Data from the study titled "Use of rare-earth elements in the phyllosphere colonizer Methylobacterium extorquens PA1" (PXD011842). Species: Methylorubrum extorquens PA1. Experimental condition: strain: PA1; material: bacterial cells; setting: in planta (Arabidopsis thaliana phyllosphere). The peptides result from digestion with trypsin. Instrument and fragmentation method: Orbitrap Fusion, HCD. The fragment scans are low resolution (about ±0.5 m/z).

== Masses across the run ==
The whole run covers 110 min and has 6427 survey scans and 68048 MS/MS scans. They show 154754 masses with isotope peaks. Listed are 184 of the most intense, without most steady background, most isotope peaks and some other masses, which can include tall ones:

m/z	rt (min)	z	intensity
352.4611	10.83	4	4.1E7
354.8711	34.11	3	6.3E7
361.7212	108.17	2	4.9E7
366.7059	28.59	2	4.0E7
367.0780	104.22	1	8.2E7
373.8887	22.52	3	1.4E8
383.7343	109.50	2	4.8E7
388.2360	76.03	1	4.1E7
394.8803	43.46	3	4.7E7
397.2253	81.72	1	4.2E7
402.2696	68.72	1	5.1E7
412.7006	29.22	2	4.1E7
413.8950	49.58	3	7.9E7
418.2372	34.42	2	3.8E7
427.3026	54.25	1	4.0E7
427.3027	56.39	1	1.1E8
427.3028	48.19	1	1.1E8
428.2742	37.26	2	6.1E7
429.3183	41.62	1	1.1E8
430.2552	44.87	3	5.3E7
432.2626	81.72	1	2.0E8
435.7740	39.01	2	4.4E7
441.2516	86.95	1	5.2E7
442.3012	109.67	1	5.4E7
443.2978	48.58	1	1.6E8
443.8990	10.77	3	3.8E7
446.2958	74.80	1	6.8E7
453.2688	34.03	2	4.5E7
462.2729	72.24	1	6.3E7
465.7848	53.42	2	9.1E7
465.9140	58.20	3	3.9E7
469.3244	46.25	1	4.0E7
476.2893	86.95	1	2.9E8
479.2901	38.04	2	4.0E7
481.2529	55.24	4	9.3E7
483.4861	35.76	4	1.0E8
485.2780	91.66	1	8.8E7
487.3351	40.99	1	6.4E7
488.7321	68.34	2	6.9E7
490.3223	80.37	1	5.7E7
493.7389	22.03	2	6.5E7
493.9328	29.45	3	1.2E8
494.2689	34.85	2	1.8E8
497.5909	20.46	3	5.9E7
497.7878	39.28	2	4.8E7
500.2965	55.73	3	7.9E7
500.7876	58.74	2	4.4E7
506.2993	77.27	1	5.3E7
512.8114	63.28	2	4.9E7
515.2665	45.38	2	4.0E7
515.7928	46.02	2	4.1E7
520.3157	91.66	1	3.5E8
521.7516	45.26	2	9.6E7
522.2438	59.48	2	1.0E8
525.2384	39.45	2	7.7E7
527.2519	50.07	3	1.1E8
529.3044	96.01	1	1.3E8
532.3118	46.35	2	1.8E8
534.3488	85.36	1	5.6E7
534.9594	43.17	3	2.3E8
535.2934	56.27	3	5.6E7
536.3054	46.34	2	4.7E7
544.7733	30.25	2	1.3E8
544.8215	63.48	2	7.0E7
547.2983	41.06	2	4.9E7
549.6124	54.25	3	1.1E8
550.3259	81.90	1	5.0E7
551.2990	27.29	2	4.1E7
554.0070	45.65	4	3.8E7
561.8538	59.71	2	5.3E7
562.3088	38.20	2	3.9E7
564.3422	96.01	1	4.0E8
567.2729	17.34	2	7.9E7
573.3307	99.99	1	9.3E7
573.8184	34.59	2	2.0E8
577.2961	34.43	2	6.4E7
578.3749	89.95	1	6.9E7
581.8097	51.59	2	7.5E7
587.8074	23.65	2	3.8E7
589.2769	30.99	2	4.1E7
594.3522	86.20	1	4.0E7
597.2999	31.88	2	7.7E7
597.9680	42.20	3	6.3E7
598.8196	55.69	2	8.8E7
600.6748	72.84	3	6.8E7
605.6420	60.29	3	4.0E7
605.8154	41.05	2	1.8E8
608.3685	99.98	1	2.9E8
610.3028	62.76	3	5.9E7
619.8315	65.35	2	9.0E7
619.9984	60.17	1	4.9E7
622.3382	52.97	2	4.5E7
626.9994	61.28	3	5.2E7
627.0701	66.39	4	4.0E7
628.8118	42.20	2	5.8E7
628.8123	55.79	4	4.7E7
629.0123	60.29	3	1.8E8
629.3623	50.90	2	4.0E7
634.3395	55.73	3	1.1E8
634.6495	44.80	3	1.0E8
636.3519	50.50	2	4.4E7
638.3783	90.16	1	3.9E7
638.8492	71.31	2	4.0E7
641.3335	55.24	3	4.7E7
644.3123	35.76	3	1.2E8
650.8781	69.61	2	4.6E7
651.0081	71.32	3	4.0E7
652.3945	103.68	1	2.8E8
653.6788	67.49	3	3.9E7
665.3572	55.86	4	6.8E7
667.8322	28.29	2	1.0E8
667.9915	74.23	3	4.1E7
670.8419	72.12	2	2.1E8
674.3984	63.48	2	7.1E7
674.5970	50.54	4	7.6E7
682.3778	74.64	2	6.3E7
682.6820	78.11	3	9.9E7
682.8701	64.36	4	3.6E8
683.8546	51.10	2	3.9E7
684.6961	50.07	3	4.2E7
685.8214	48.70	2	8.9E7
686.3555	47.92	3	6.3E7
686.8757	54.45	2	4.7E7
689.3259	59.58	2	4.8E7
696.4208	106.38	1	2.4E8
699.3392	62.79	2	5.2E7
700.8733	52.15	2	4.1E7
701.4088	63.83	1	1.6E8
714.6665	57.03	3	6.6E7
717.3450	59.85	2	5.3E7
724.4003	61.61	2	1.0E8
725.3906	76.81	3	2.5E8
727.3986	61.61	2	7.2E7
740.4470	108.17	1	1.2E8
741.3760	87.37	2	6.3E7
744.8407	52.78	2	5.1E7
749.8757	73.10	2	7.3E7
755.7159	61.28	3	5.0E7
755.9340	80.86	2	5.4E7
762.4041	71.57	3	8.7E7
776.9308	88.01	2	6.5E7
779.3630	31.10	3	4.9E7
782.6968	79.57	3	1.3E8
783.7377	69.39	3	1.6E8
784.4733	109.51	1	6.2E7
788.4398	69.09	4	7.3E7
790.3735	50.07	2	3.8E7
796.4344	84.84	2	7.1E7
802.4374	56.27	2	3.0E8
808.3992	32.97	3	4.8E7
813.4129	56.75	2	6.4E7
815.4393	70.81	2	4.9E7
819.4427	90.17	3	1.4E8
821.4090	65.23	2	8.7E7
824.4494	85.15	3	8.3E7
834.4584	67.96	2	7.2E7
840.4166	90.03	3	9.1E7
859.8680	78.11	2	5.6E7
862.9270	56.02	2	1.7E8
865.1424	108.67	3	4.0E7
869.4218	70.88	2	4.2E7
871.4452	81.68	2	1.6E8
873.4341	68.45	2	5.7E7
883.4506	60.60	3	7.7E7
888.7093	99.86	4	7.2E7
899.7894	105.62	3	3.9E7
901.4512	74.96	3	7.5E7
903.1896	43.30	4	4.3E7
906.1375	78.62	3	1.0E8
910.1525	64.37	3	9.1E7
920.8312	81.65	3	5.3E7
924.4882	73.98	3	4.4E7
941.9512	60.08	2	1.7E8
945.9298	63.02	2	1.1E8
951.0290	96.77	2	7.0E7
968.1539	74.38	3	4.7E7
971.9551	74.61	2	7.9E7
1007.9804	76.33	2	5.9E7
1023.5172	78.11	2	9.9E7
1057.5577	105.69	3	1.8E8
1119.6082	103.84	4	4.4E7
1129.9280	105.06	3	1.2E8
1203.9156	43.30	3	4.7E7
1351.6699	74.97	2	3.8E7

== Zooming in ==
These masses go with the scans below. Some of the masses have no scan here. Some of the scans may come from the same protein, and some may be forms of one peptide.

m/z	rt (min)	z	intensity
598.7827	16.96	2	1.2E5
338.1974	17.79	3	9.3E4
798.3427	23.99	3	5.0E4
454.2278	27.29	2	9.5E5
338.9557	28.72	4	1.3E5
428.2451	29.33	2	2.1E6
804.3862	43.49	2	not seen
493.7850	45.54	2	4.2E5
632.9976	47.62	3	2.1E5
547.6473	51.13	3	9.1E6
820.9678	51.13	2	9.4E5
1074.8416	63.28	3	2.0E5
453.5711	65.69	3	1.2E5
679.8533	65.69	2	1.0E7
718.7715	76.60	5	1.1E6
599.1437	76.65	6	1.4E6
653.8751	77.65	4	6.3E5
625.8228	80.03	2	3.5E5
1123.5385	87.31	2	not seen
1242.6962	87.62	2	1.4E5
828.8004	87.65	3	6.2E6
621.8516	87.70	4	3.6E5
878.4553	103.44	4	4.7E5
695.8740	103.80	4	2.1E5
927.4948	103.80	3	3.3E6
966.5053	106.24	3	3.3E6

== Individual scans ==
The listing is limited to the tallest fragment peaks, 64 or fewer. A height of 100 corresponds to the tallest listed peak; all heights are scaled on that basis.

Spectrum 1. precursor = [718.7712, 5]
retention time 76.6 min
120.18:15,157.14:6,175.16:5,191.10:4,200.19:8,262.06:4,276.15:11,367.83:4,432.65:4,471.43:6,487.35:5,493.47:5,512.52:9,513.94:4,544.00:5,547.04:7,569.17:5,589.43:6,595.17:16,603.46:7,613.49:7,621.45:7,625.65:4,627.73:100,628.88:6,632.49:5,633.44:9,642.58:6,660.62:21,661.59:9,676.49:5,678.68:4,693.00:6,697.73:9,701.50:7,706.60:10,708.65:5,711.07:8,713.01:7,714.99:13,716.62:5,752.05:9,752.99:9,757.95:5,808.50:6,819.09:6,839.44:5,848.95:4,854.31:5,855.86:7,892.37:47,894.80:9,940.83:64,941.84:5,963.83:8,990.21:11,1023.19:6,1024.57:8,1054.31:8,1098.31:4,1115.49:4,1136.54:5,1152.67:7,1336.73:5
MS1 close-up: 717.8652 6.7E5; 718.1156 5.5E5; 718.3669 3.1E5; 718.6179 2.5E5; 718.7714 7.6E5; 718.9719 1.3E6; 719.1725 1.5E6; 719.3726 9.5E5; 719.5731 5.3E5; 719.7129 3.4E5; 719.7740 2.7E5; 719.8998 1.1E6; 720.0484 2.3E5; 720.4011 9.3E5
Likeliest peptide: ALLDAAHEAMLEAFQVPPGDRYQIVTEHKPSR
Est. probability: 99%
Protein: Tautomerase family protein (BK022_19260, A0A1S1P173, Methylorubrum extorquens)
Peak assignments: [(627.73, "y(16) 3+"), (940.83, "y(16) 2+"), (892.37, "b(9)"), (660.62, "y(17) 3+"), (120.18, "imm F"), (990.21, "y(17) 2+"), (512.52, "b(10) 2+"), (633.44, "b(12) 2+"), (752.05, "y(19) 3+"), (1054.31, "y(18) 2+"), (855.86, "b(16) 2+"), (1136.54, "b(11)"), (175.16, "y(1)"), (854.31, "y(7)"), (1336.73, "b(13)"), (487.35, "y(4)"), (262.06, "y(2)")]

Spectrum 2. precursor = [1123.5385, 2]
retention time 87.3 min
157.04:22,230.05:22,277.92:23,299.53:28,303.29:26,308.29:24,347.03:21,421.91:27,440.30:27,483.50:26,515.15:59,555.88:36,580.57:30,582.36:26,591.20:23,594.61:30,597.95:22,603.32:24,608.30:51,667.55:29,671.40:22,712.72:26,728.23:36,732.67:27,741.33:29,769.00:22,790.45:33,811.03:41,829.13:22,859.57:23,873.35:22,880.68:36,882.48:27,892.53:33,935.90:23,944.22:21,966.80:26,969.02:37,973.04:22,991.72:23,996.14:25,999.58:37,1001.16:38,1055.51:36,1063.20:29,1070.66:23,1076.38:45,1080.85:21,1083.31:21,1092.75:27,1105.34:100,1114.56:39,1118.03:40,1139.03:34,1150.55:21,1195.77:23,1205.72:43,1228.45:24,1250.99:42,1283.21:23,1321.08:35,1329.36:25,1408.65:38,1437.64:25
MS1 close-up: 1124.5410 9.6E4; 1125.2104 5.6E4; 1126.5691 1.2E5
Likeliest peptide: LAAVQNDPNAMASLGLMAMDGR
Est. probability: 90%
Protein: Sel1 repeat family protein (KEC54_13315, A0AAX3WPY2, Methylorubrum extorquens)
Peak assignments: [(1114.56, "precursor-H2O 2+"), (882.48, "y(17) 2+"), (483.50, "b(5)"), (996.14, "y(19) 2+"), (1437.64, "y(14)"), (157.04, "a(2) or y(1)-H2O"), (347.03, "y(3)")]

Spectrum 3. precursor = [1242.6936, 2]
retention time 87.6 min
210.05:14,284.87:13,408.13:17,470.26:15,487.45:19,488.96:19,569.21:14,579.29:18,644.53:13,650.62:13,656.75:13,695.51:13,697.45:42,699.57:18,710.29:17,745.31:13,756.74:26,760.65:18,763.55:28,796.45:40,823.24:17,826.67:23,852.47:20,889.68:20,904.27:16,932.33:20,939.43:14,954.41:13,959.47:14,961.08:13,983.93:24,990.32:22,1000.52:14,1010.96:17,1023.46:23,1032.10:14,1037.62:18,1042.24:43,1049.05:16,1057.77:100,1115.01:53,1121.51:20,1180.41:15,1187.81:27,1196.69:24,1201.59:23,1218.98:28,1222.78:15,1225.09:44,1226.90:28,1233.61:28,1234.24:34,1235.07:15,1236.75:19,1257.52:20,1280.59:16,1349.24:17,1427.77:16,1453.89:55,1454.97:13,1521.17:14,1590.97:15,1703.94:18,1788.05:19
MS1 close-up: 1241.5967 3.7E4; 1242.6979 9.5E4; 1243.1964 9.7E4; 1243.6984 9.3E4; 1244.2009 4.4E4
Likeliest peptide: AISVPTLVLHGEDDQIVPIVAAAR
Est. probability: 90%
Protein: Alpha/beta hydrolase (KEC54_20455, A0AAX3WBA5, Methylorubrum extorquens)
Peak assignments: [(1057.77, "y(20) 2+"), (1453.89, "y(14)"), (697.45, "y(7)"), (796.45, "y(8)"), (763.55, "b(8)-H2O"), (1233.61, "precursor-H2O 2+"), (852.47, "y(16) 2+"), (1788.05, "b(17)"), (487.45, "y(5)"), (1037.62, "y(10)"), (1703.94, "y(16)"), (1590.97, "y(15)"), (470.26, "y(5)-NH3"), (569.21, "b(6)"), (1454.97, "y(14) isotope")]

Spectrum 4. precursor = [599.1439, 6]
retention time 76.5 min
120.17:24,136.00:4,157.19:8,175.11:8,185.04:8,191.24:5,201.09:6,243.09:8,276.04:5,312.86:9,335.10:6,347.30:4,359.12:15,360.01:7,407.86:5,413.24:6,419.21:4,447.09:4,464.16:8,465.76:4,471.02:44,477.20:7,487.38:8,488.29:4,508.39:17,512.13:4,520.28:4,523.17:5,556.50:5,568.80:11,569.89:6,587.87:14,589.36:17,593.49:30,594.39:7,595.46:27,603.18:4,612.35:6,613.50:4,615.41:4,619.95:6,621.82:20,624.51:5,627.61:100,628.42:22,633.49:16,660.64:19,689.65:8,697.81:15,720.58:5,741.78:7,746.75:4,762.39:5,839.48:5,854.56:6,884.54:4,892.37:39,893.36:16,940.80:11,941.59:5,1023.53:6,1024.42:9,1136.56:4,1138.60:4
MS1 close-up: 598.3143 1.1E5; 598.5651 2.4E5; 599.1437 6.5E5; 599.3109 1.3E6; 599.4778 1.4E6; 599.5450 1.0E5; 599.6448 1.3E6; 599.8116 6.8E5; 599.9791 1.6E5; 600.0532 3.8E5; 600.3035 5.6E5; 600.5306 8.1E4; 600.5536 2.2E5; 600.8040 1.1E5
The same neutral mass as scan 1, at another charge and at about the same time. Recurring here: that scan's b(9), b(11), b(12) 2+, y(1), y(4), y(16) 3+ and y(17) 3+.
Likeliest peptide: ALLDAAHEAMLEAFQVPPGDRYQIVTEHKPSR
Est. probability: 90%
Protein: Tautomerase family protein (BK022_19260, A0A1S1P173, Methylorubrum extorquens)
Peak assignments: [(627.61, "y(16) 3+"), (892.37, "b(9)"), (120.17, "imm F"), (660.64, "y(17) 3+"), (893.36, "b(9) isotope"), (633.49, "b(12) 2+"), (359.12, "y(3)"), (568.80, "b(11) 2+"), (312.86, "y(5) 2+"), (487.38, "y(4)"), (175.11, "y(1)"), (185.04, "b(2)"), (477.20, "y(8) 2+"), (1023.53, "b(10)"), (413.24, "b(4)"), (136.00, "imm Y"), (1136.56, "b(11)"), (488.29, "y(4) isotope")]

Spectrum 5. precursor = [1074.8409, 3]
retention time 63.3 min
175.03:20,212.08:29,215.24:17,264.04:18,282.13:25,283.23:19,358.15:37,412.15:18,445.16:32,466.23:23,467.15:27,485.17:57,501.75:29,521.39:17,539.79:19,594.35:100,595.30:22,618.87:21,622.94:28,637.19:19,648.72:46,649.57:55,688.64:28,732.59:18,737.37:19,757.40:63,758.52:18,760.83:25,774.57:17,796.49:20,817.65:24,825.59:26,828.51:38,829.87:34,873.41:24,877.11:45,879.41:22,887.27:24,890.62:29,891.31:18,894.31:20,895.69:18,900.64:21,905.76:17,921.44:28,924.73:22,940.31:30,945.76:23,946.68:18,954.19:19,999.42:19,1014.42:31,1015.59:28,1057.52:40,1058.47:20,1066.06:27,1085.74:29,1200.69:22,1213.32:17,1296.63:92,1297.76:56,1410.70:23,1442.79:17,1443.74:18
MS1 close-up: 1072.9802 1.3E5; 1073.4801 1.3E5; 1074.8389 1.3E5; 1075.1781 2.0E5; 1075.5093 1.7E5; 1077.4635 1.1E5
Likeliest peptide: ELPSPYSANVQGAQPTTANPNADAAYGAYQR
Est. probability: 90%
Protein: Sel1 repeat family protein (KEC54_13315, A0AAX3WPY2, Methylorubrum extorquens)
Peak assignments: [(594.35, "y(5)"), (1296.63, "y(12)"), (757.40, "y(6)"), (1297.76, "y(12) isotope"), (828.51, "y(7)"), (1014.42, "y(9)"), (1410.70, "y(13)"), (466.23, "y(3)"), (595.30, "y(5) isotope"), (175.03, "y(1)"), (758.52, "y(6) isotope"), (891.31, "y(17) 2+"), (215.24, "a(2)")]

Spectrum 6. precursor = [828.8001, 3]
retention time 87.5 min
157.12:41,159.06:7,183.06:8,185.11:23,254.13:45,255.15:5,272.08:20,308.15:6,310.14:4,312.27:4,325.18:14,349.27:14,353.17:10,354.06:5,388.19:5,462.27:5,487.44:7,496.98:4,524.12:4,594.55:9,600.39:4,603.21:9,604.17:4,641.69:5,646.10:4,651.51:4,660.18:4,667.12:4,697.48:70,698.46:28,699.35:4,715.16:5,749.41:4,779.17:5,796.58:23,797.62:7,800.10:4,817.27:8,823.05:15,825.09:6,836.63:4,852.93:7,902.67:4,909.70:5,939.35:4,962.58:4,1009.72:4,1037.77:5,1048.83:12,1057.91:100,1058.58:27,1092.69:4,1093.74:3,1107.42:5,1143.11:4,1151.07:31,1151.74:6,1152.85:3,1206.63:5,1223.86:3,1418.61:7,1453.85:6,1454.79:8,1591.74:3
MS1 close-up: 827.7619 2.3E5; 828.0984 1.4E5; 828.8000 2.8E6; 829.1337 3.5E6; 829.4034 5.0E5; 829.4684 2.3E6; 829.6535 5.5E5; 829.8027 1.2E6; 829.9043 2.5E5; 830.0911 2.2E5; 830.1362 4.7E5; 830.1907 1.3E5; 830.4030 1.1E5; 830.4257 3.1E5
The same neutral mass as scan 3, in a different charge state and at about the same time. The peaks in common include that scan's y(5), y(7), y(8), y(10), y(14) and y(20) 2+.
Likeliest peptide: AISVPTLVLHGEDDQIVPIVAAAR
Est. probability: 99%
Protein: Alpha/beta hydrolase (KEC54_20455, A0AAX3WBA5, Methylorubrum extorquens)
Peak assignments: [(1057.91, "y(20) 2+"), (697.48, "y(7)"), (254.13, "b(3)-H2O"), (157.12, "a(2) or y(1)-H2O"), (1151.07, "y(22) 2+"), (698.46, "y(7) isotope"), (185.11, "b(2)"), (796.58, "y(8)"), (272.08, "b(3)"), (823.05, "precursor-H2O 3+"), (349.27, "y(7) 2+"), (1048.83, "y(20)-H2O 2+ or b(20) 2+"), (353.17, "b(4)-H2O"), (487.44, "y(5)"), (797.62, "y(8) isotope"), (1453.85, "y(14)"), (909.70, "y(9)"), (1037.77, "y(10)"), (388.19, "y(4)"), (1107.42, "y(21) 2+"), (600.39, "y(6)")]

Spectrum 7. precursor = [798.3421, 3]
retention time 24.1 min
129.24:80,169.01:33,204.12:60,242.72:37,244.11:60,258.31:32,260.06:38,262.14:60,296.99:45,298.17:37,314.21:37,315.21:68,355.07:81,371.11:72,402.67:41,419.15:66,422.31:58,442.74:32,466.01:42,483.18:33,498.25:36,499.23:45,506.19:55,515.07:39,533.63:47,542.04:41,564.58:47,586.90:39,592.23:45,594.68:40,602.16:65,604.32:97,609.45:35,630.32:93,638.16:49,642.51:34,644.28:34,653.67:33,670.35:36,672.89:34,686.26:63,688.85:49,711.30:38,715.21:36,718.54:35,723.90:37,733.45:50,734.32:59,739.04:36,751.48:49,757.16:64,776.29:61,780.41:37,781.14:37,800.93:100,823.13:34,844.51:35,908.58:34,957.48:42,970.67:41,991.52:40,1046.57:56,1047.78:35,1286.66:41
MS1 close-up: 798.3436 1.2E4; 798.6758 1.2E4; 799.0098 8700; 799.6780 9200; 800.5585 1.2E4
Likeliest peptide: QMQQMAEGQEGEGQQEGQSQGK
Est. probability: 90%
Protein: TIGR02302 family protein (TK0001_4468, A0A2N9AUZ5, Methylorubrum extorquens)
Peak assignments: [(604.32, "y(6)"), (419.15, "y(4)"), (204.12, "y(2)"), (1046.57, "y(10)"), (733.45, "y(7)"), (260.06, "b(2)"), (314.21, "y(3)-H2O")]

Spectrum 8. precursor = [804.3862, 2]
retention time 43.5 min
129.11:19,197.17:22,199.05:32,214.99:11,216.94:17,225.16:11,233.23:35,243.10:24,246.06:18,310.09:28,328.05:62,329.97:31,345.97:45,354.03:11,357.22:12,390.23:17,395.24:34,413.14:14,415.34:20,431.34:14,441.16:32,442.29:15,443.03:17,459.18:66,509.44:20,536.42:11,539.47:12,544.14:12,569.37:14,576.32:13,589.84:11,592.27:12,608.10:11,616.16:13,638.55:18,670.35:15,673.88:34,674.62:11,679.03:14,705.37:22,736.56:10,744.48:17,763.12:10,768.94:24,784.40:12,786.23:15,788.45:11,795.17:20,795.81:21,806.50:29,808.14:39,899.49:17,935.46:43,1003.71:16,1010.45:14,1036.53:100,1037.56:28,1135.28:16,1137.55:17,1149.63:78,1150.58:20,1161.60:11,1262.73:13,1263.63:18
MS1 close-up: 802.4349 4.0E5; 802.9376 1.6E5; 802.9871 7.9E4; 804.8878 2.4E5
Likeliest peptide: ESEIITETEADTAAK
Est. probability: 99%
Protein: Putative flagellar FlbT family protein (TK0001_4874, A0A1P8QJ38, Methylorubrum extorquens)
Peak assignments: [(1036.53, "y(10)"), (1149.63, "y(11)"), (459.18, "b(4)"), (328.05, "b(3)-H2O"), (345.97, "b(3)"), (935.46, "y(9)"), (199.05, "b(2)-H2O"), (441.16, "b(4)-H2O"), (806.50, "y(8)"), (1037.56, "y(10) isotope"), (705.37, "y(7)"), (1150.58, "y(11) isotope"), (129.11, "y(1)-H2O"), (390.23, "y(4)"), (431.34, "a(4)"), (576.32, "y(6)"), (1262.73, "y(12)"), (784.40, "b(7)-H2O"), (788.45, "y(8)-H2O")]

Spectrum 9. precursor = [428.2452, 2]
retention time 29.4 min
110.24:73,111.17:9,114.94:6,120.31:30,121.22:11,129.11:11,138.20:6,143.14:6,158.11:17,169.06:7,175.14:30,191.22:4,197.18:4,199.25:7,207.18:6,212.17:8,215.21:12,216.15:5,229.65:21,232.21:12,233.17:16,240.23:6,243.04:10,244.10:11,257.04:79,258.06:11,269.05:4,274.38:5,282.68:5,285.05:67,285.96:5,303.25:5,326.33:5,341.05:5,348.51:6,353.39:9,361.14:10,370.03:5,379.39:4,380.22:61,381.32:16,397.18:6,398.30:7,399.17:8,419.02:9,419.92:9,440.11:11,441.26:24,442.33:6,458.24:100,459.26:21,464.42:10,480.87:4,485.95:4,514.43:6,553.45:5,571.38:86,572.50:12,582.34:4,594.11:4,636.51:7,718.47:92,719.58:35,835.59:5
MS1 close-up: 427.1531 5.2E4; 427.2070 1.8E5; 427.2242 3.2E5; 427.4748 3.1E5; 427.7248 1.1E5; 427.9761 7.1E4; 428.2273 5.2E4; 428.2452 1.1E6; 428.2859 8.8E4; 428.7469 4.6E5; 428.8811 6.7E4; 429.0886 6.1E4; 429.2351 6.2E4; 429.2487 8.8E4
Likeliest peptide: HFLPSVR
Est. probability: 99%
Protein: NifU family protein (BK022_10480, A0A1S1P615, Methylorubrum extorquens)
Peak assignments: [(458.24, "y(4)"), (718.47, "y(6)"), (571.38, "y(5)"), (257.04, "a(2)"), (285.05, "b(2)"), (380.22, "b(3)-H2O"), (719.58, "y(6) isotope"), (175.14, "y(1)"), (441.26, "y(4)-NH3"), (229.65, "y(4) 2+"), (459.26, "y(4) isotope"), (158.11, "y(1)-NH3"), (381.32, "b(3)-H2O isotope"), (572.50, "y(5) isotope"), (361.14, "y(3)"), (398.30, "b(3)"), (442.33, "y(4)-NH3 isotope"), (553.45, "y(5)-H2O"), (582.34, "b(5)")]

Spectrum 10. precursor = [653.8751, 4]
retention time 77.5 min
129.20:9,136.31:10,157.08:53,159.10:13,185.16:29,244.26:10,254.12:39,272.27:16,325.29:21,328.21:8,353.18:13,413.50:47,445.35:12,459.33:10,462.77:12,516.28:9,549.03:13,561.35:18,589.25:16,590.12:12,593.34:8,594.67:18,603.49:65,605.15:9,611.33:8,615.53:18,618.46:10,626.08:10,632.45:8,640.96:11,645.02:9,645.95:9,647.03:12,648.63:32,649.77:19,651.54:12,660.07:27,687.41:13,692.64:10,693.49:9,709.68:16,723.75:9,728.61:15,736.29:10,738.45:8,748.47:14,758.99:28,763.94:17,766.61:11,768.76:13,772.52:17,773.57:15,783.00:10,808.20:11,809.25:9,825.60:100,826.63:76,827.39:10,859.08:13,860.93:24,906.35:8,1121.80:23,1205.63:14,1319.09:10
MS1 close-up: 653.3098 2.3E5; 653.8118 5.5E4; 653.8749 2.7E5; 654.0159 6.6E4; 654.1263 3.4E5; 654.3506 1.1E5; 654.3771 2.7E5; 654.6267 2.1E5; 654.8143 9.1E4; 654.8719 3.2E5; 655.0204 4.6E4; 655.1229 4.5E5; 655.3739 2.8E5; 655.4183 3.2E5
Relative to scan 6, the neutral mass is about 128.09 Da heavier. Recurring here: scan 6's b(2) and b(3). Moved by the same mass, divided by the ion's charge: that scan's y(5) to 615.53 (y(6) here), y(6) to 728.61 (y(7) here), y(7) to 825.60 (y(8) here), y(7) 2+ to 413.50 (y(8) 2+ here), y(20) 2+ to 1121.80 (y(21) 2+ here).
Likeliest peptide: AISVPTLVLHGEDDQIVPIVAAARK
Est. probability: 90%
Protein: Alpha/beta hydrolase (KEC54_20455, A0AAX3WBA5, Methylorubrum extorquens)
Peak assignments: [(825.60, "y(8)"), (157.08, "a(2)"), (413.50, "y(8) 2+"), (185.16, "b(2)"), (1121.80, "y(21) 2+"), (615.53, "y(6)"), (272.27, "b(3)"), (728.61, "y(7)"), (748.47, "y(21) 3+"), (445.35, "y(4)"), (640.96, "y(12) 2+"), (244.26, "a(3)"), (516.28, "y(5) or b(10) 2+"), (129.20, "y(1)-H2O")]

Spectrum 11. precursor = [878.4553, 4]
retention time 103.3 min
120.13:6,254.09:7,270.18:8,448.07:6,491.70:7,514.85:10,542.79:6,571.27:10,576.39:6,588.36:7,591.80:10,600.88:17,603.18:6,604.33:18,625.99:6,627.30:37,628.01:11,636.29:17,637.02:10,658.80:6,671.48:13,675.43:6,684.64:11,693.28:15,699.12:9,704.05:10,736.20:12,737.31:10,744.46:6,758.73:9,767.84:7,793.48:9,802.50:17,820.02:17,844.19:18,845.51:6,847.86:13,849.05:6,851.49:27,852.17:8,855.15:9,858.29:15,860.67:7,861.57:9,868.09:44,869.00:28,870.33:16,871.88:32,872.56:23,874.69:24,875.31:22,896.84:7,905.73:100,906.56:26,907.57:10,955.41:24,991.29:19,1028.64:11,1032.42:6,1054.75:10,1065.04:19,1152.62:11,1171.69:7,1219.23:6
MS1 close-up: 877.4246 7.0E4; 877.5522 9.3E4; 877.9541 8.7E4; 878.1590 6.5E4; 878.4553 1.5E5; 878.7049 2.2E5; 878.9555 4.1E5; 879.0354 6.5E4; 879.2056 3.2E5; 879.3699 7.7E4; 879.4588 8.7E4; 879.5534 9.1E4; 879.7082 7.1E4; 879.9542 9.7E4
Likeliest peptide: DTASAERSPLATALFAVPGVSGVYFGHDFISVTK
Est. probability: 60%
Protein: NifU family protein (BK022_10480, A0A1S1P615, Methylorubrum extorquens), if the peptide is right
Peak assignments: [(905.73, "y(17) 2+"), (627.30, "b(13)-H2O 2+"), (851.49, "b(17) 2+"), (955.41, "y(18) 2+"), (604.33, "y(17) 3+"), (600.88, "b(12) 2+"), (636.29, "b(13) 2+"), (1028.64, "b(10)"), (514.85, "b(10) 2+"), (270.18, "b(3)-H2O"), (120.13, "imm F")]

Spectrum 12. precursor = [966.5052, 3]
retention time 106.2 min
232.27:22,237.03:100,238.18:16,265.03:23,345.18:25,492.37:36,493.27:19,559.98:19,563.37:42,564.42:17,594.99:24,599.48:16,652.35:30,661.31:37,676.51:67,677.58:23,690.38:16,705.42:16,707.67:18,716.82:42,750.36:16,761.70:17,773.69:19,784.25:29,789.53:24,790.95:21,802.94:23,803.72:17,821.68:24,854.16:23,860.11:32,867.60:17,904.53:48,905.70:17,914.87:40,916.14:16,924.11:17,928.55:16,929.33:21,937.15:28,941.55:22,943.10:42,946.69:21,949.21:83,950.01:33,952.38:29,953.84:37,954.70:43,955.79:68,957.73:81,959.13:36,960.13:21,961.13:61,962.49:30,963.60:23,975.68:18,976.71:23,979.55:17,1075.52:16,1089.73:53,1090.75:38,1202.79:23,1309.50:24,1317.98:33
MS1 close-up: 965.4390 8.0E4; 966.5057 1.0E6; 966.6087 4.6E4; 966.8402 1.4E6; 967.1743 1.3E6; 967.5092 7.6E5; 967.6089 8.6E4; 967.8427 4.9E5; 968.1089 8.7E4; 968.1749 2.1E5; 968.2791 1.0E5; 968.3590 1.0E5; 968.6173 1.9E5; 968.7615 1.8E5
Likeliest peptide: TYPGLPHGMLTVNADQLNADILAFIRG
Est. probability: 99%
Protein: Alpha/beta hydrolase (KEC54_20455, A0AAX3WBA5, Methylorubrum extorquens)
Peak assignments: [(676.51, "y(6)"), (1089.73, "y(10)"), (904.53, "y(8)"), (563.37, "y(5)"), (1090.75, "y(10) isotope"), (492.37, "y(4)"), (345.18, "y(3) or b(3)-NH3"), (789.53, "y(7)"), (677.58, "y(6) isotope"), (1202.79, "y(11)"), (232.27, "y(2)"), (975.68, "y(9)"), (905.70, "y(8) isotope"), (564.42, "y(5) isotope"), (916.14, "y(17) 2+")]

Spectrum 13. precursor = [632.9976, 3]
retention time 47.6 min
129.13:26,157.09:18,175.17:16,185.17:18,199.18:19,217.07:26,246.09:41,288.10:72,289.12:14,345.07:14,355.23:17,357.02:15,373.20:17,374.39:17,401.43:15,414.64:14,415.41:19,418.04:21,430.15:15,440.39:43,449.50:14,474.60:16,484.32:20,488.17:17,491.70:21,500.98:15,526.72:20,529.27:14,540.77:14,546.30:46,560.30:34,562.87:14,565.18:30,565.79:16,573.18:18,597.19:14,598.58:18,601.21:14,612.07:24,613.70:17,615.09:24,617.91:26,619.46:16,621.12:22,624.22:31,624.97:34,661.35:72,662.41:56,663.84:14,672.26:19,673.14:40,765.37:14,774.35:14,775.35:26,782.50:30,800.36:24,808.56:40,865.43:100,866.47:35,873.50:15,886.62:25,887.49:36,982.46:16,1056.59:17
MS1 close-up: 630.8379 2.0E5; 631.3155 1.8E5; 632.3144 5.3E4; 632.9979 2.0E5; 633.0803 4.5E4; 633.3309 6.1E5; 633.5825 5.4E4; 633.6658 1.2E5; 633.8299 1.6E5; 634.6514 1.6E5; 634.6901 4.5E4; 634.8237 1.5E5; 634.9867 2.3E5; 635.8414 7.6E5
Likeliest peptide: ETVGRADAPILIDQEGGR
Est. probability: 99%
Protein: beta-N-acetylhexosaminidase (TK0001_2308, A0A2N9AP16, Methylorubrum extorquens)
Peak assignments: [(661.35, "y(6)"), (546.30, "y(5)"), (440.39, "b(9)-H2O 2+"), (887.49, "y(8)"), (782.50, "b(8)-H2O"), (800.36, "b(8)"), (418.04, "y(4)"), (157.09, "y(1)-H2O"), (175.17, "y(1)"), (500.98, "y(9) 2+"), (449.50, "b(9) 2+"), (529.27, "y(5)-NH3"), (774.35, "y(7)")]

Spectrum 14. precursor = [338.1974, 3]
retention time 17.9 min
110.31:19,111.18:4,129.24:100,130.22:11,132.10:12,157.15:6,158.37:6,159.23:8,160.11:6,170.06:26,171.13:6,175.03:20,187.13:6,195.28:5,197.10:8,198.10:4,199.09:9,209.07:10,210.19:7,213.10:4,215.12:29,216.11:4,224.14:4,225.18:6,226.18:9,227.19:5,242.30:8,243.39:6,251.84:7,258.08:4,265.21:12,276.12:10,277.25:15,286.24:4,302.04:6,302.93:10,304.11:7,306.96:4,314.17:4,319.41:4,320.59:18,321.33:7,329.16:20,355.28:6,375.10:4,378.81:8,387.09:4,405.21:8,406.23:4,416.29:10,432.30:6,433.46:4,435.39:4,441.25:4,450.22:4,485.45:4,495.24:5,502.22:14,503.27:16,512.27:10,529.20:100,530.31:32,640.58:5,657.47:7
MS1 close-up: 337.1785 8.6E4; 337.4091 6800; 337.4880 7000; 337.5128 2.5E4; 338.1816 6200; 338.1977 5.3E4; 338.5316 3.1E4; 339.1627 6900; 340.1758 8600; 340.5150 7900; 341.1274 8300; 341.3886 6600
Likeliest peptide: IELKPQER
Est. probability: 99%
Protein: Putative flagellar FlbT family protein (TK0001_4874, A0A1P8QJ38, Methylorubrum extorquens)
Peak assignments: [(529.20, "y(4)"), (530.31, "y(4) isotope"), (215.12, "a(2)"), (175.03, "y(1)"), (329.16, "y(5) 2+"), (265.21, "y(4) 2+"), (512.27, "y(4)-NH3"), (657.47, "y(5)"), (432.30, "y(3)")]

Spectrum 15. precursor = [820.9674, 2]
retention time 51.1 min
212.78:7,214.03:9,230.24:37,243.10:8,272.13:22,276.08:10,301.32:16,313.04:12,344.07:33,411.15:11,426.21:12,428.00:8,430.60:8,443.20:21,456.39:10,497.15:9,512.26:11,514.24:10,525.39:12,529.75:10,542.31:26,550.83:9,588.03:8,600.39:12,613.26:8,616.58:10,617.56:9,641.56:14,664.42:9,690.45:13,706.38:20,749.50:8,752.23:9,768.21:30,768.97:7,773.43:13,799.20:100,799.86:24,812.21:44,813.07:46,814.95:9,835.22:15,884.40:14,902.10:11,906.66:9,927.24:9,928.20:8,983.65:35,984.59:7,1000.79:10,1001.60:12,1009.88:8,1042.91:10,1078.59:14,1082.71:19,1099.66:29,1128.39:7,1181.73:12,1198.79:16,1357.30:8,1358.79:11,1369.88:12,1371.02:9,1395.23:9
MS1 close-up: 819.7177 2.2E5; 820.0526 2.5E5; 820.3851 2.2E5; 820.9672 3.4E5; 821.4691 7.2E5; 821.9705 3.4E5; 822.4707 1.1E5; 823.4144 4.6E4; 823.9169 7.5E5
Likeliest peptide: TQNVVVVQMITRPR
Est. probability: 99%
Protein: Tautomerase family protein (BK022_19260, A0A1S1P173, Methylorubrum extorquens)
Peak assignments: [(812.21, "precursor-H2O 2+"), (230.24, "b(2)"), (983.65, "y(8)-NH3"), (344.07, "b(3)"), (1099.66, "y(9)"), (542.31, "b(5)"), (272.13, "y(2)"), (443.20, "b(4)"), (706.38, "y(12) 2+"), (1082.71, "y(9)-NH3"), (1198.79, "y(10)"), (641.56, "b(6)"), (884.40, "y(7)-NH3"), (773.43, "y(6)"), (1369.88, "b(12)"), (1181.73, "y(10)-NH3"), (426.21, "b(4)-NH3"), (525.39, "b(5)-NH3"), (512.26, "y(4)-NH3"), (1000.79, "y(8)"), (514.24, "a(5)"), (1371.02, "b(12) isotope"), (613.26, "a(6)"), (984.59, "y(8)-NH3 isotope")]

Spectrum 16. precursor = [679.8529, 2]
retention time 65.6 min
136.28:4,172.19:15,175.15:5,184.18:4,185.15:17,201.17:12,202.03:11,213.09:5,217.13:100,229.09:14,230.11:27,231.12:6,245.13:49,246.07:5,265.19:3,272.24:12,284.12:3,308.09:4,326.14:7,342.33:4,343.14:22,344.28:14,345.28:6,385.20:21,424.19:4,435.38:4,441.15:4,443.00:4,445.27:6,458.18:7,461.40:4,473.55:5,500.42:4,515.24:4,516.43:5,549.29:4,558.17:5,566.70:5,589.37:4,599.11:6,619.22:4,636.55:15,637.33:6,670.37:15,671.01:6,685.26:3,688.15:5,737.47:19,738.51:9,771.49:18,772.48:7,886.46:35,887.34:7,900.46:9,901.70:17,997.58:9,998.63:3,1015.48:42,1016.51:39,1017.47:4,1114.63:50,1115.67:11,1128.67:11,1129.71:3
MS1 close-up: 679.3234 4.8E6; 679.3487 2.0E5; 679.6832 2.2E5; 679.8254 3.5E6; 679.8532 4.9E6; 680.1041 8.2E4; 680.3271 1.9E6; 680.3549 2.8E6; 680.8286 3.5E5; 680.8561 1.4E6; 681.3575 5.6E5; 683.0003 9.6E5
Likeliest peptide: MIVEDTGLDIPR
Est. probability: 99%
Protein: Tautomerase family protein (BK022_19260, A0A1S1P173, Methylorubrum extorquens)
Peak assignments: [(217.13, "a(2)"), (1114.63, "y(10)"), (245.13, "b(2)"), (1015.48, "y(9)"), (886.46, "y(8)"), (385.20, "y(3)"), (771.49, "y(7)"), (670.37, "y(6)"), (272.24, "y(2)"), (1115.67, "y(10) isotope"), (997.58, "y(9)-H2O"), (772.48, "y(7) isotope"), (887.34, "y(8) isotope"), (326.14, "b(3)-H2O"), (445.27, "a(4)"), (175.15, "y(1)"), (500.42, "y(4)"), (998.63, "y(9)-H2O isotope")]

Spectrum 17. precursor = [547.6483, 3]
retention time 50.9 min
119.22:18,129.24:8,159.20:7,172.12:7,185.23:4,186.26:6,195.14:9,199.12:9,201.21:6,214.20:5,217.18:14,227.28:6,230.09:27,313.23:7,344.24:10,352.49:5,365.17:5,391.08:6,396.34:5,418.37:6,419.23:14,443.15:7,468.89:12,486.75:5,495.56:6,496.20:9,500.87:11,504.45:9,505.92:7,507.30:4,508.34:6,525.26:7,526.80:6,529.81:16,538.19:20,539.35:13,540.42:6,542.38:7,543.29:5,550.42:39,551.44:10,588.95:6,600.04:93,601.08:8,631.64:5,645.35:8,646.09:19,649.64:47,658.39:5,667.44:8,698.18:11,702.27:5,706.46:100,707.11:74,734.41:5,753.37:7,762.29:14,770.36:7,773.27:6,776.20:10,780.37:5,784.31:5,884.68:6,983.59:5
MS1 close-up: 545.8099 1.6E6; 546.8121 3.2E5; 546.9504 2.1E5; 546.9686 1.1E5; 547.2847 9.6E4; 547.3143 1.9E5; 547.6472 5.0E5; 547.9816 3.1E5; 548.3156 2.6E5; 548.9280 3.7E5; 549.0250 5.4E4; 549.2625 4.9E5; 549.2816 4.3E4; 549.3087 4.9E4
The same neutral mass as scan 15, at another charge and at about the same time. Shared peaks include scan 15's b(2), b(3), b(5) and y(12) 2+.
Likeliest peptide: TQNVVVVQMITRPR
Est. probability: 99%
Protein: Tautomerase family protein (BK022_19260, A0A1S1P173, Methylorubrum extorquens)
Peak assignments: [(706.46, "y(12) 2+"), (600.04, "y(10) 2+"), (649.64, "y(11) 2+"), (550.42, "y(9) 2+"), (230.09, "b(2)"), (344.24, "b(3)"), (542.38, "b(5)")]

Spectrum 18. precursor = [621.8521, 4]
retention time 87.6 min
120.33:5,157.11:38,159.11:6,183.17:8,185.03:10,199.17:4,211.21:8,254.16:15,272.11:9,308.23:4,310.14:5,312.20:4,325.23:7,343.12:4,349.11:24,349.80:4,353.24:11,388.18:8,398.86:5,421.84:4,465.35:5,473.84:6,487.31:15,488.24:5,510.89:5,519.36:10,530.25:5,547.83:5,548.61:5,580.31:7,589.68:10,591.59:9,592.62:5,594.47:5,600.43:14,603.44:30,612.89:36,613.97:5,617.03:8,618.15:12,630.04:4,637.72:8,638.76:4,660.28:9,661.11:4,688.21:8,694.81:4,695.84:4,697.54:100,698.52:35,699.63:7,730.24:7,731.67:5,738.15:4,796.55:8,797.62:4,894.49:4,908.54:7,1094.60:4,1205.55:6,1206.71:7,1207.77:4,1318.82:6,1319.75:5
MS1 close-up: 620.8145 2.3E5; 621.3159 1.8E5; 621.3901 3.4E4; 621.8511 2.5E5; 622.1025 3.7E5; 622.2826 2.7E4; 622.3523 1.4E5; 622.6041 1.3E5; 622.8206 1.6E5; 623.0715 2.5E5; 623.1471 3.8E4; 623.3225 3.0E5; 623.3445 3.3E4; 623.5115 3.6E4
The same neutral mass as scan 6, at another charge and at about the same time. Recurring here: scan 6's b(2), b(3), y(4), y(5), y(6), y(7), y(7) 2+ and y(8).
Likeliest peptide: AISVPTLVLHGEDDQIVPIVAAAR
Est. probability: 99%
Protein: Alpha/beta hydrolase (KEC54_20455, A0AAX3WBA5, Methylorubrum extorquens)
Peak assignments: [(697.54, "y(7)"), (157.11, "a(2) or y(1)-H2O"), (698.52, "y(7) isotope"), (349.11, "y(7) 2+"), (487.31, "y(5)"), (254.16, "b(3)-H2O"), (600.43, "y(6)"), (353.24, "b(4)-H2O"), (519.36, "y(10) 2+"), (185.03, "b(2)"), (272.11, "b(3)"), (796.55, "y(8)"), (388.18, "y(4)"), (159.11, "y(3) 2+"), (398.86, "y(8) 2+"), (488.24, "y(5) isotope"), (797.62, "y(8) isotope")]

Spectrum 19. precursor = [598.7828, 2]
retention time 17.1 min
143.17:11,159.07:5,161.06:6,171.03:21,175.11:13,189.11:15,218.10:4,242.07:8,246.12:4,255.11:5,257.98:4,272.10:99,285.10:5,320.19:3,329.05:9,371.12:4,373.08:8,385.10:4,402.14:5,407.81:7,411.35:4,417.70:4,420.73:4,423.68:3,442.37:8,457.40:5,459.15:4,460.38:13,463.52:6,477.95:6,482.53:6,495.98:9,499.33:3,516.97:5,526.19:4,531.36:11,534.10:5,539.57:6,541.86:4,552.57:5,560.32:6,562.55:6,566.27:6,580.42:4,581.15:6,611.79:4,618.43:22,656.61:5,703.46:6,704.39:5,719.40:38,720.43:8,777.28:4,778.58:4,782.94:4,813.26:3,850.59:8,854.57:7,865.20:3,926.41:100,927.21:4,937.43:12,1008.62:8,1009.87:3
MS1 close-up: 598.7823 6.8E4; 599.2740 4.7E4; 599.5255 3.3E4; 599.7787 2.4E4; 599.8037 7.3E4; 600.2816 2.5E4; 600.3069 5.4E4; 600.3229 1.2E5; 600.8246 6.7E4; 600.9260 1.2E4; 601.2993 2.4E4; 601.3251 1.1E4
Likeliest peptide: TSASMTSASTPR
Est. probability: 99%
Protein: beta-N-acetylhexosaminidase (TK0001_2308, A0A2N9AP16, Methylorubrum extorquens)
Peak assignments: [(272.10, "y(2)"), (719.40, "y(7)"), (618.43, "y(6)"), (171.03, "b(2)-H2O"), (189.11, "b(2)"), (460.38, "y(4)"), (175.11, "y(1)"), (937.43, "y(9)"), (531.36, "y(5)"), (495.98, "y(10)-H2O 2+"), (329.05, "b(4)-H2O"), (442.37, "y(4)-H2O"), (242.07, "b(3)-H2O"), (720.43, "y(7) isotope"), (1008.62, "y(10)"), (161.06, "a(2)"), (255.11, "y(2)-NH3")]

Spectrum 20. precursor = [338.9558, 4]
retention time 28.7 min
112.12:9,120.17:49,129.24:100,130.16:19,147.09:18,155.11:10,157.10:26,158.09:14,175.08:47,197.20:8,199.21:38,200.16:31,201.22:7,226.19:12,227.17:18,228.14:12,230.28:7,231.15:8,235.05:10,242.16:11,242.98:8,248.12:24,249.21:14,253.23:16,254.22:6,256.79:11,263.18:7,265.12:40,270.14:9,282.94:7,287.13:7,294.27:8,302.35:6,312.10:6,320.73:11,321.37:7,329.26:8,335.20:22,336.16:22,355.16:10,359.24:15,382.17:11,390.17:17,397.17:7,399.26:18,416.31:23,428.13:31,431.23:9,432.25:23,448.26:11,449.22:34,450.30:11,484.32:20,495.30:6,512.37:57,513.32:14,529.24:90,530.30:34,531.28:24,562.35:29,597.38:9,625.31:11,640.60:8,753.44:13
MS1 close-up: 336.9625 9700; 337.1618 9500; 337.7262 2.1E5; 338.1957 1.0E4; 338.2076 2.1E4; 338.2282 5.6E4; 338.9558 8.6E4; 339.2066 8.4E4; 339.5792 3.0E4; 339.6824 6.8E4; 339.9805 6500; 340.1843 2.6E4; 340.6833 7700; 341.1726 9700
Against scan 14, this peptide measures about 340.22 Da heavier. Shared peaks include that scan's y(1), y(3), y(4), y(4) 2+ and y(5) 2+.
Likeliest peptide: ALRIELKPQER
Est. probability: 90%
Protein: Putative flagellar FlbT family protein (TK0001_4874, A0A1P8QJ38, Methylorubrum extorquens)
Peak assignments: [(529.24, "y(4)"), (175.08, "y(1)"), (265.12, "y(4) 2+"), (530.30, "y(4) isotope"), (428.13, "y(10) 3+"), (157.10, "a(2) or y(1)-H2O"), (432.25, "y(3)"), (329.26, "y(5) 2+"), (287.13, "y(2)-NH3")]

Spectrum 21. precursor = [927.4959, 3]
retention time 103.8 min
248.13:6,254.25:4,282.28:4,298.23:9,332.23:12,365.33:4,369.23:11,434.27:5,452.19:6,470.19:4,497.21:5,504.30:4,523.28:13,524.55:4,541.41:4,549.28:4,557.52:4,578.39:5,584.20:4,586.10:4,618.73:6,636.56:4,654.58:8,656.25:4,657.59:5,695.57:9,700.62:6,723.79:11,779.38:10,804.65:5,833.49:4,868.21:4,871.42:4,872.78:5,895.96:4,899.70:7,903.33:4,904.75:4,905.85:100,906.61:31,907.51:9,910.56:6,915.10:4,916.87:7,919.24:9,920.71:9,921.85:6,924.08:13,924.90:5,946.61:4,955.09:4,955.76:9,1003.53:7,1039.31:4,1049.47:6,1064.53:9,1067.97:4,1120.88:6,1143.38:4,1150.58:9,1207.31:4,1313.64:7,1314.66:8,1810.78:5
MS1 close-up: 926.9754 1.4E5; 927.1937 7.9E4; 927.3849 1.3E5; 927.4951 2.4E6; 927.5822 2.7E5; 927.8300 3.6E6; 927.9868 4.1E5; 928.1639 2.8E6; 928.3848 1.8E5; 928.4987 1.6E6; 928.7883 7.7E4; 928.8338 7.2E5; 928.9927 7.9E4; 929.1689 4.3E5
Likeliest peptide: SPLATALFAVPGVSGVYFGHDFISVTK
Est. probability: 99%
Protein: NifU family protein (BK022_10480, A0A1S1P615, Methylorubrum extorquens)
Peak assignments: [(905.85, "y(17) 2+"), (523.28, "b(6)-H2O"), (369.23, "b(4)"), (779.38, "y(14) 2+"), (298.23, "b(3)"), (1150.58, "y(10)"), (1064.53, "y(20) 2+"), (1313.64, "y(11)"), (1003.53, "y(9)"), (452.19, "b(5)-H2O"), (1120.88, "y(21) 2+"), (248.13, "y(2)"), (657.59, "y(11) 2+"), (434.27, "y(4)"), (541.41, "b(6)"), (470.19, "b(5)"), (946.61, "y(8)"), (955.09, "y(18) 2+")]

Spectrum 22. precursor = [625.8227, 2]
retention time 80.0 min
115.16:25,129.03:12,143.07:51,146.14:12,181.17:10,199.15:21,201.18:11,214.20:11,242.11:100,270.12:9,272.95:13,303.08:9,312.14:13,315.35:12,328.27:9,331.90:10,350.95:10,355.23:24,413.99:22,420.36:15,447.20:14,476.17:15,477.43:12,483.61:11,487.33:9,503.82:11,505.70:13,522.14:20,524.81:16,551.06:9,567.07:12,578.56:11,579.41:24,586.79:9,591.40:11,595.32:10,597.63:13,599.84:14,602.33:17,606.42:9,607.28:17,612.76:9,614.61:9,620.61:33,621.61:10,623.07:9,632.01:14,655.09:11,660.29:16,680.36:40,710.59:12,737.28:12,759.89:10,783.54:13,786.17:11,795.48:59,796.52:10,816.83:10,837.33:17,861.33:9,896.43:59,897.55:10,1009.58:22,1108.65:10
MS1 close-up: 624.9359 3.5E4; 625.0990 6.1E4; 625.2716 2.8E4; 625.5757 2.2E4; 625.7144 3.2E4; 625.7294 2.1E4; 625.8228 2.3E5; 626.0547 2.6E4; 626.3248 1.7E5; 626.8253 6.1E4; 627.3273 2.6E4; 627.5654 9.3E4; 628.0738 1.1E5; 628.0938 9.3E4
Likeliest peptide: (carb)-VVLTDGTFEAR
Est. probability: 90%
Protein: NifU family protein (BK022_10480, A0A1S1P615, Methylorubrum extorquens)
Peak assignments: [(242.11, "b(2)"), (896.43, "y(8)"), (795.48, "y(7)"), (143.07, "b(1)"), (680.36, "y(6)"), (115.16, "a(1)"), (355.23, "b(3)"), (1009.58, "y(9)"), (522.14, "y(4)"), (312.14, "y(5) 2+"), (214.20, "a(2)"), (796.52, "y(7) isotope"), (897.55, "y(8) isotope"), (1108.65, "y(10)")]

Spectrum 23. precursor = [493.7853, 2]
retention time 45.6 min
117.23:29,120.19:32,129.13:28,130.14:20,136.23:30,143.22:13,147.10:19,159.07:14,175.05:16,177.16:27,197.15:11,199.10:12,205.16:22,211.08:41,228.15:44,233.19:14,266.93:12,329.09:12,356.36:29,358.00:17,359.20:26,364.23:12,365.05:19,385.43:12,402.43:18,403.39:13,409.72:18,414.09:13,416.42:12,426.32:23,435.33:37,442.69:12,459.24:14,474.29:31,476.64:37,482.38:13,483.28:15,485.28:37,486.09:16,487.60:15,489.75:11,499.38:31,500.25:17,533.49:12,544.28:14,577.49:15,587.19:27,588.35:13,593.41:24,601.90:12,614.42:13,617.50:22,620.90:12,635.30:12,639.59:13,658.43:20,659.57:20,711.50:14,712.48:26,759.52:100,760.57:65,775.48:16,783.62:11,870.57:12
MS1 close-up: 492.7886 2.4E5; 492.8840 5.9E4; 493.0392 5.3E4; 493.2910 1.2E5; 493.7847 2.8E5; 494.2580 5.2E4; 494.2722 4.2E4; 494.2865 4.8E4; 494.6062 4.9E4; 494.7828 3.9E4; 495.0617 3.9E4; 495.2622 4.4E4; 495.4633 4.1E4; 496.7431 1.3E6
Likeliest peptide: VQTALDALR
Est. probability: 90%
Protein: TIGR02302 family protein (TK0001_4468, A0A2N9AUZ5, Methylorubrum extorquens)
Peak assignments: [(759.52, "y(7)"), (228.15, "b(2)"), (211.08, "b(2)-NH3"), (474.29, "y(4)"), (359.20, "y(3)"), (658.43, "y(6)"), (175.05, "y(1)"), (329.09, "b(3)")]

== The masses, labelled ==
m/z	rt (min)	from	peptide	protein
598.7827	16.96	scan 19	TSASMTSASTPR	beta-N-acetylhexosaminidase (A0A2N9AP16)
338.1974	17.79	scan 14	IELKPQER	Putative flagellar FlbT family protein (A0A1P8QJ38)
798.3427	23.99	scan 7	QMQQMAEGQEGEGQQEGQSQGK	TIGR02302 family protein (A0A2N9AUZ5)
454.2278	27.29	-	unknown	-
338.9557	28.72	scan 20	ALRIELKPQER	Putative flagellar FlbT family protein (A0A1P8QJ38)
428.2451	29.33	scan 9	HFLPSVR	NifU family protein (A0A1S1P615)
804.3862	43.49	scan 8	ESEIITETEADTAAK	Putative flagellar FlbT family protein (A0A1P8QJ38)
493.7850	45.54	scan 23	VQTALDALR	TIGR02302 family protein (A0A2N9AUZ5)
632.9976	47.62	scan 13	ETVGRADAPILIDQEGGR	beta-N-acetylhexosaminidase (A0A2N9AP16)
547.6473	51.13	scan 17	TQNVVVVQMITRPR	Tautomerase family protein (A0A1S1P173)
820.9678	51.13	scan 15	TQNVVVVQMITRPR	Tautomerase family protein (A0A1S1P173)
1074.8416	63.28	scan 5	ELPSPYSANVQGAQPTTANPNADAAYGAYQR	Sel1 repeat family protein (A0AAX3WPY2)
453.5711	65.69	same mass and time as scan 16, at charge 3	MIVEDTGLDIPR	Tautomerase family protein (A0A1S1P173)
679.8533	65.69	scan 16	MIVEDTGLDIPR	Tautomerase family protein (A0A1S1P173)
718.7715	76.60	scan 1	ALLDAAHEAMLEAFQVPPGDRYQIVTEHKPSR	Tautomerase family protein (A0A1S1P173)
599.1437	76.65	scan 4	ALLDAAHEAMLEAFQVPPGDRYQIVTEHKPSR	Tautomerase family protein (A0A1S1P173)
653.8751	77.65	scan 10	AISVPTLVLHGEDDQIVPIVAAARK	Alpha/beta hydrolase (A0AAX3WBA5)
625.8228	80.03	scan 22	(carb)-VVLTDGTFEAR	NifU family protein (A0A1S1P615)
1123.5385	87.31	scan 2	LAAVQNDPNAMASLGLMAMDGR	Sel1 repeat family protein (A0AAX3WPY2)
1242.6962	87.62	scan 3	AISVPTLVLHGEDDQIVPIVAAAR	Alpha/beta hydrolase (A0AAX3WBA5)
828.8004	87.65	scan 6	AISVPTLVLHGEDDQIVPIVAAAR	Alpha/beta hydrolase (A0AAX3WBA5)
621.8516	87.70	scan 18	AISVPTLVLHGEDDQIVPIVAAAR	Alpha/beta hydrolase (A0AAX3WBA5)
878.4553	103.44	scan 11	DTASAERSPLATALFAVPGVSGVYFGHDFISVTK (uncertain)	NifU family protein (A0A1S1P615), if the peptide is right
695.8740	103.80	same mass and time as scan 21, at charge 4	SPLATALFAVPGVSGVYFGHDFISVTK	NifU family protein (A0A1S1P615)
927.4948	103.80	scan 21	SPLATALFAVPGVSGVYFGHDFISVTK	NifU family protein (A0A1S1P615)
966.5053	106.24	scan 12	TYPGLPHGMLTVNADQLNADILAFIRG	Alpha/beta hydrolase (A0AAX3WBA5)

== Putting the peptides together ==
- Scans 1, 4, 15, 16 and 17: 3 peptides of Tautomerase family protein (BK022_19260, A0A1S1P173, Methylorubrum extorquens). These scans cover residues 19-76 of its 129 residues.
- Scans 2 and 5: 2 peptides of Sel1 repeat family protein (KEC54_13315, A0AAX3WPY2, Methylorubrum extorquens). These scans cover residues 85-115 and 165-186 of its 382 residues.
- Scans 3, 6, 10, 12 and 18: 3 peptides of Alpha/beta hydrolase (KEC54_20455, A0AAX3WBA5, Methylorubrum extorquens). These scans cover residues 216-240 and 252-278 of its 278 residues.
- Scans 7 and 23: 2 peptides of TIGR02302 family protein (TK0001_4468, A0A2N9AUZ5, Methylorubrum extorquens). These scans cover residues 468-476 and 819-840 of its 910 residues.
- Scans 8, 14 and 20: 3 peptides of Putative flagellar FlbT family protein (TK0001_4874, A0A1P8QJ38, Methylorubrum extorquens). These scans cover residues 2-12 and 40-54 of its 138 residues.
- Scans 9, 21 and 22: 3 peptides of NifU family protein (BK022_10480, A0A1S1P615, Methylorubrum extorquens). These scans cover residues 21-31, 39-65 and 177-183 of its 188 residues. Scan 11 may belong here too.
- Scans 13 and 19: 2 peptides of beta-N-acetylhexosaminidase (TK0001_2308, A0A2N9AP16, Methylorubrum extorquens). These scans cover residues 2-13 and 62-79 of its 343 residues.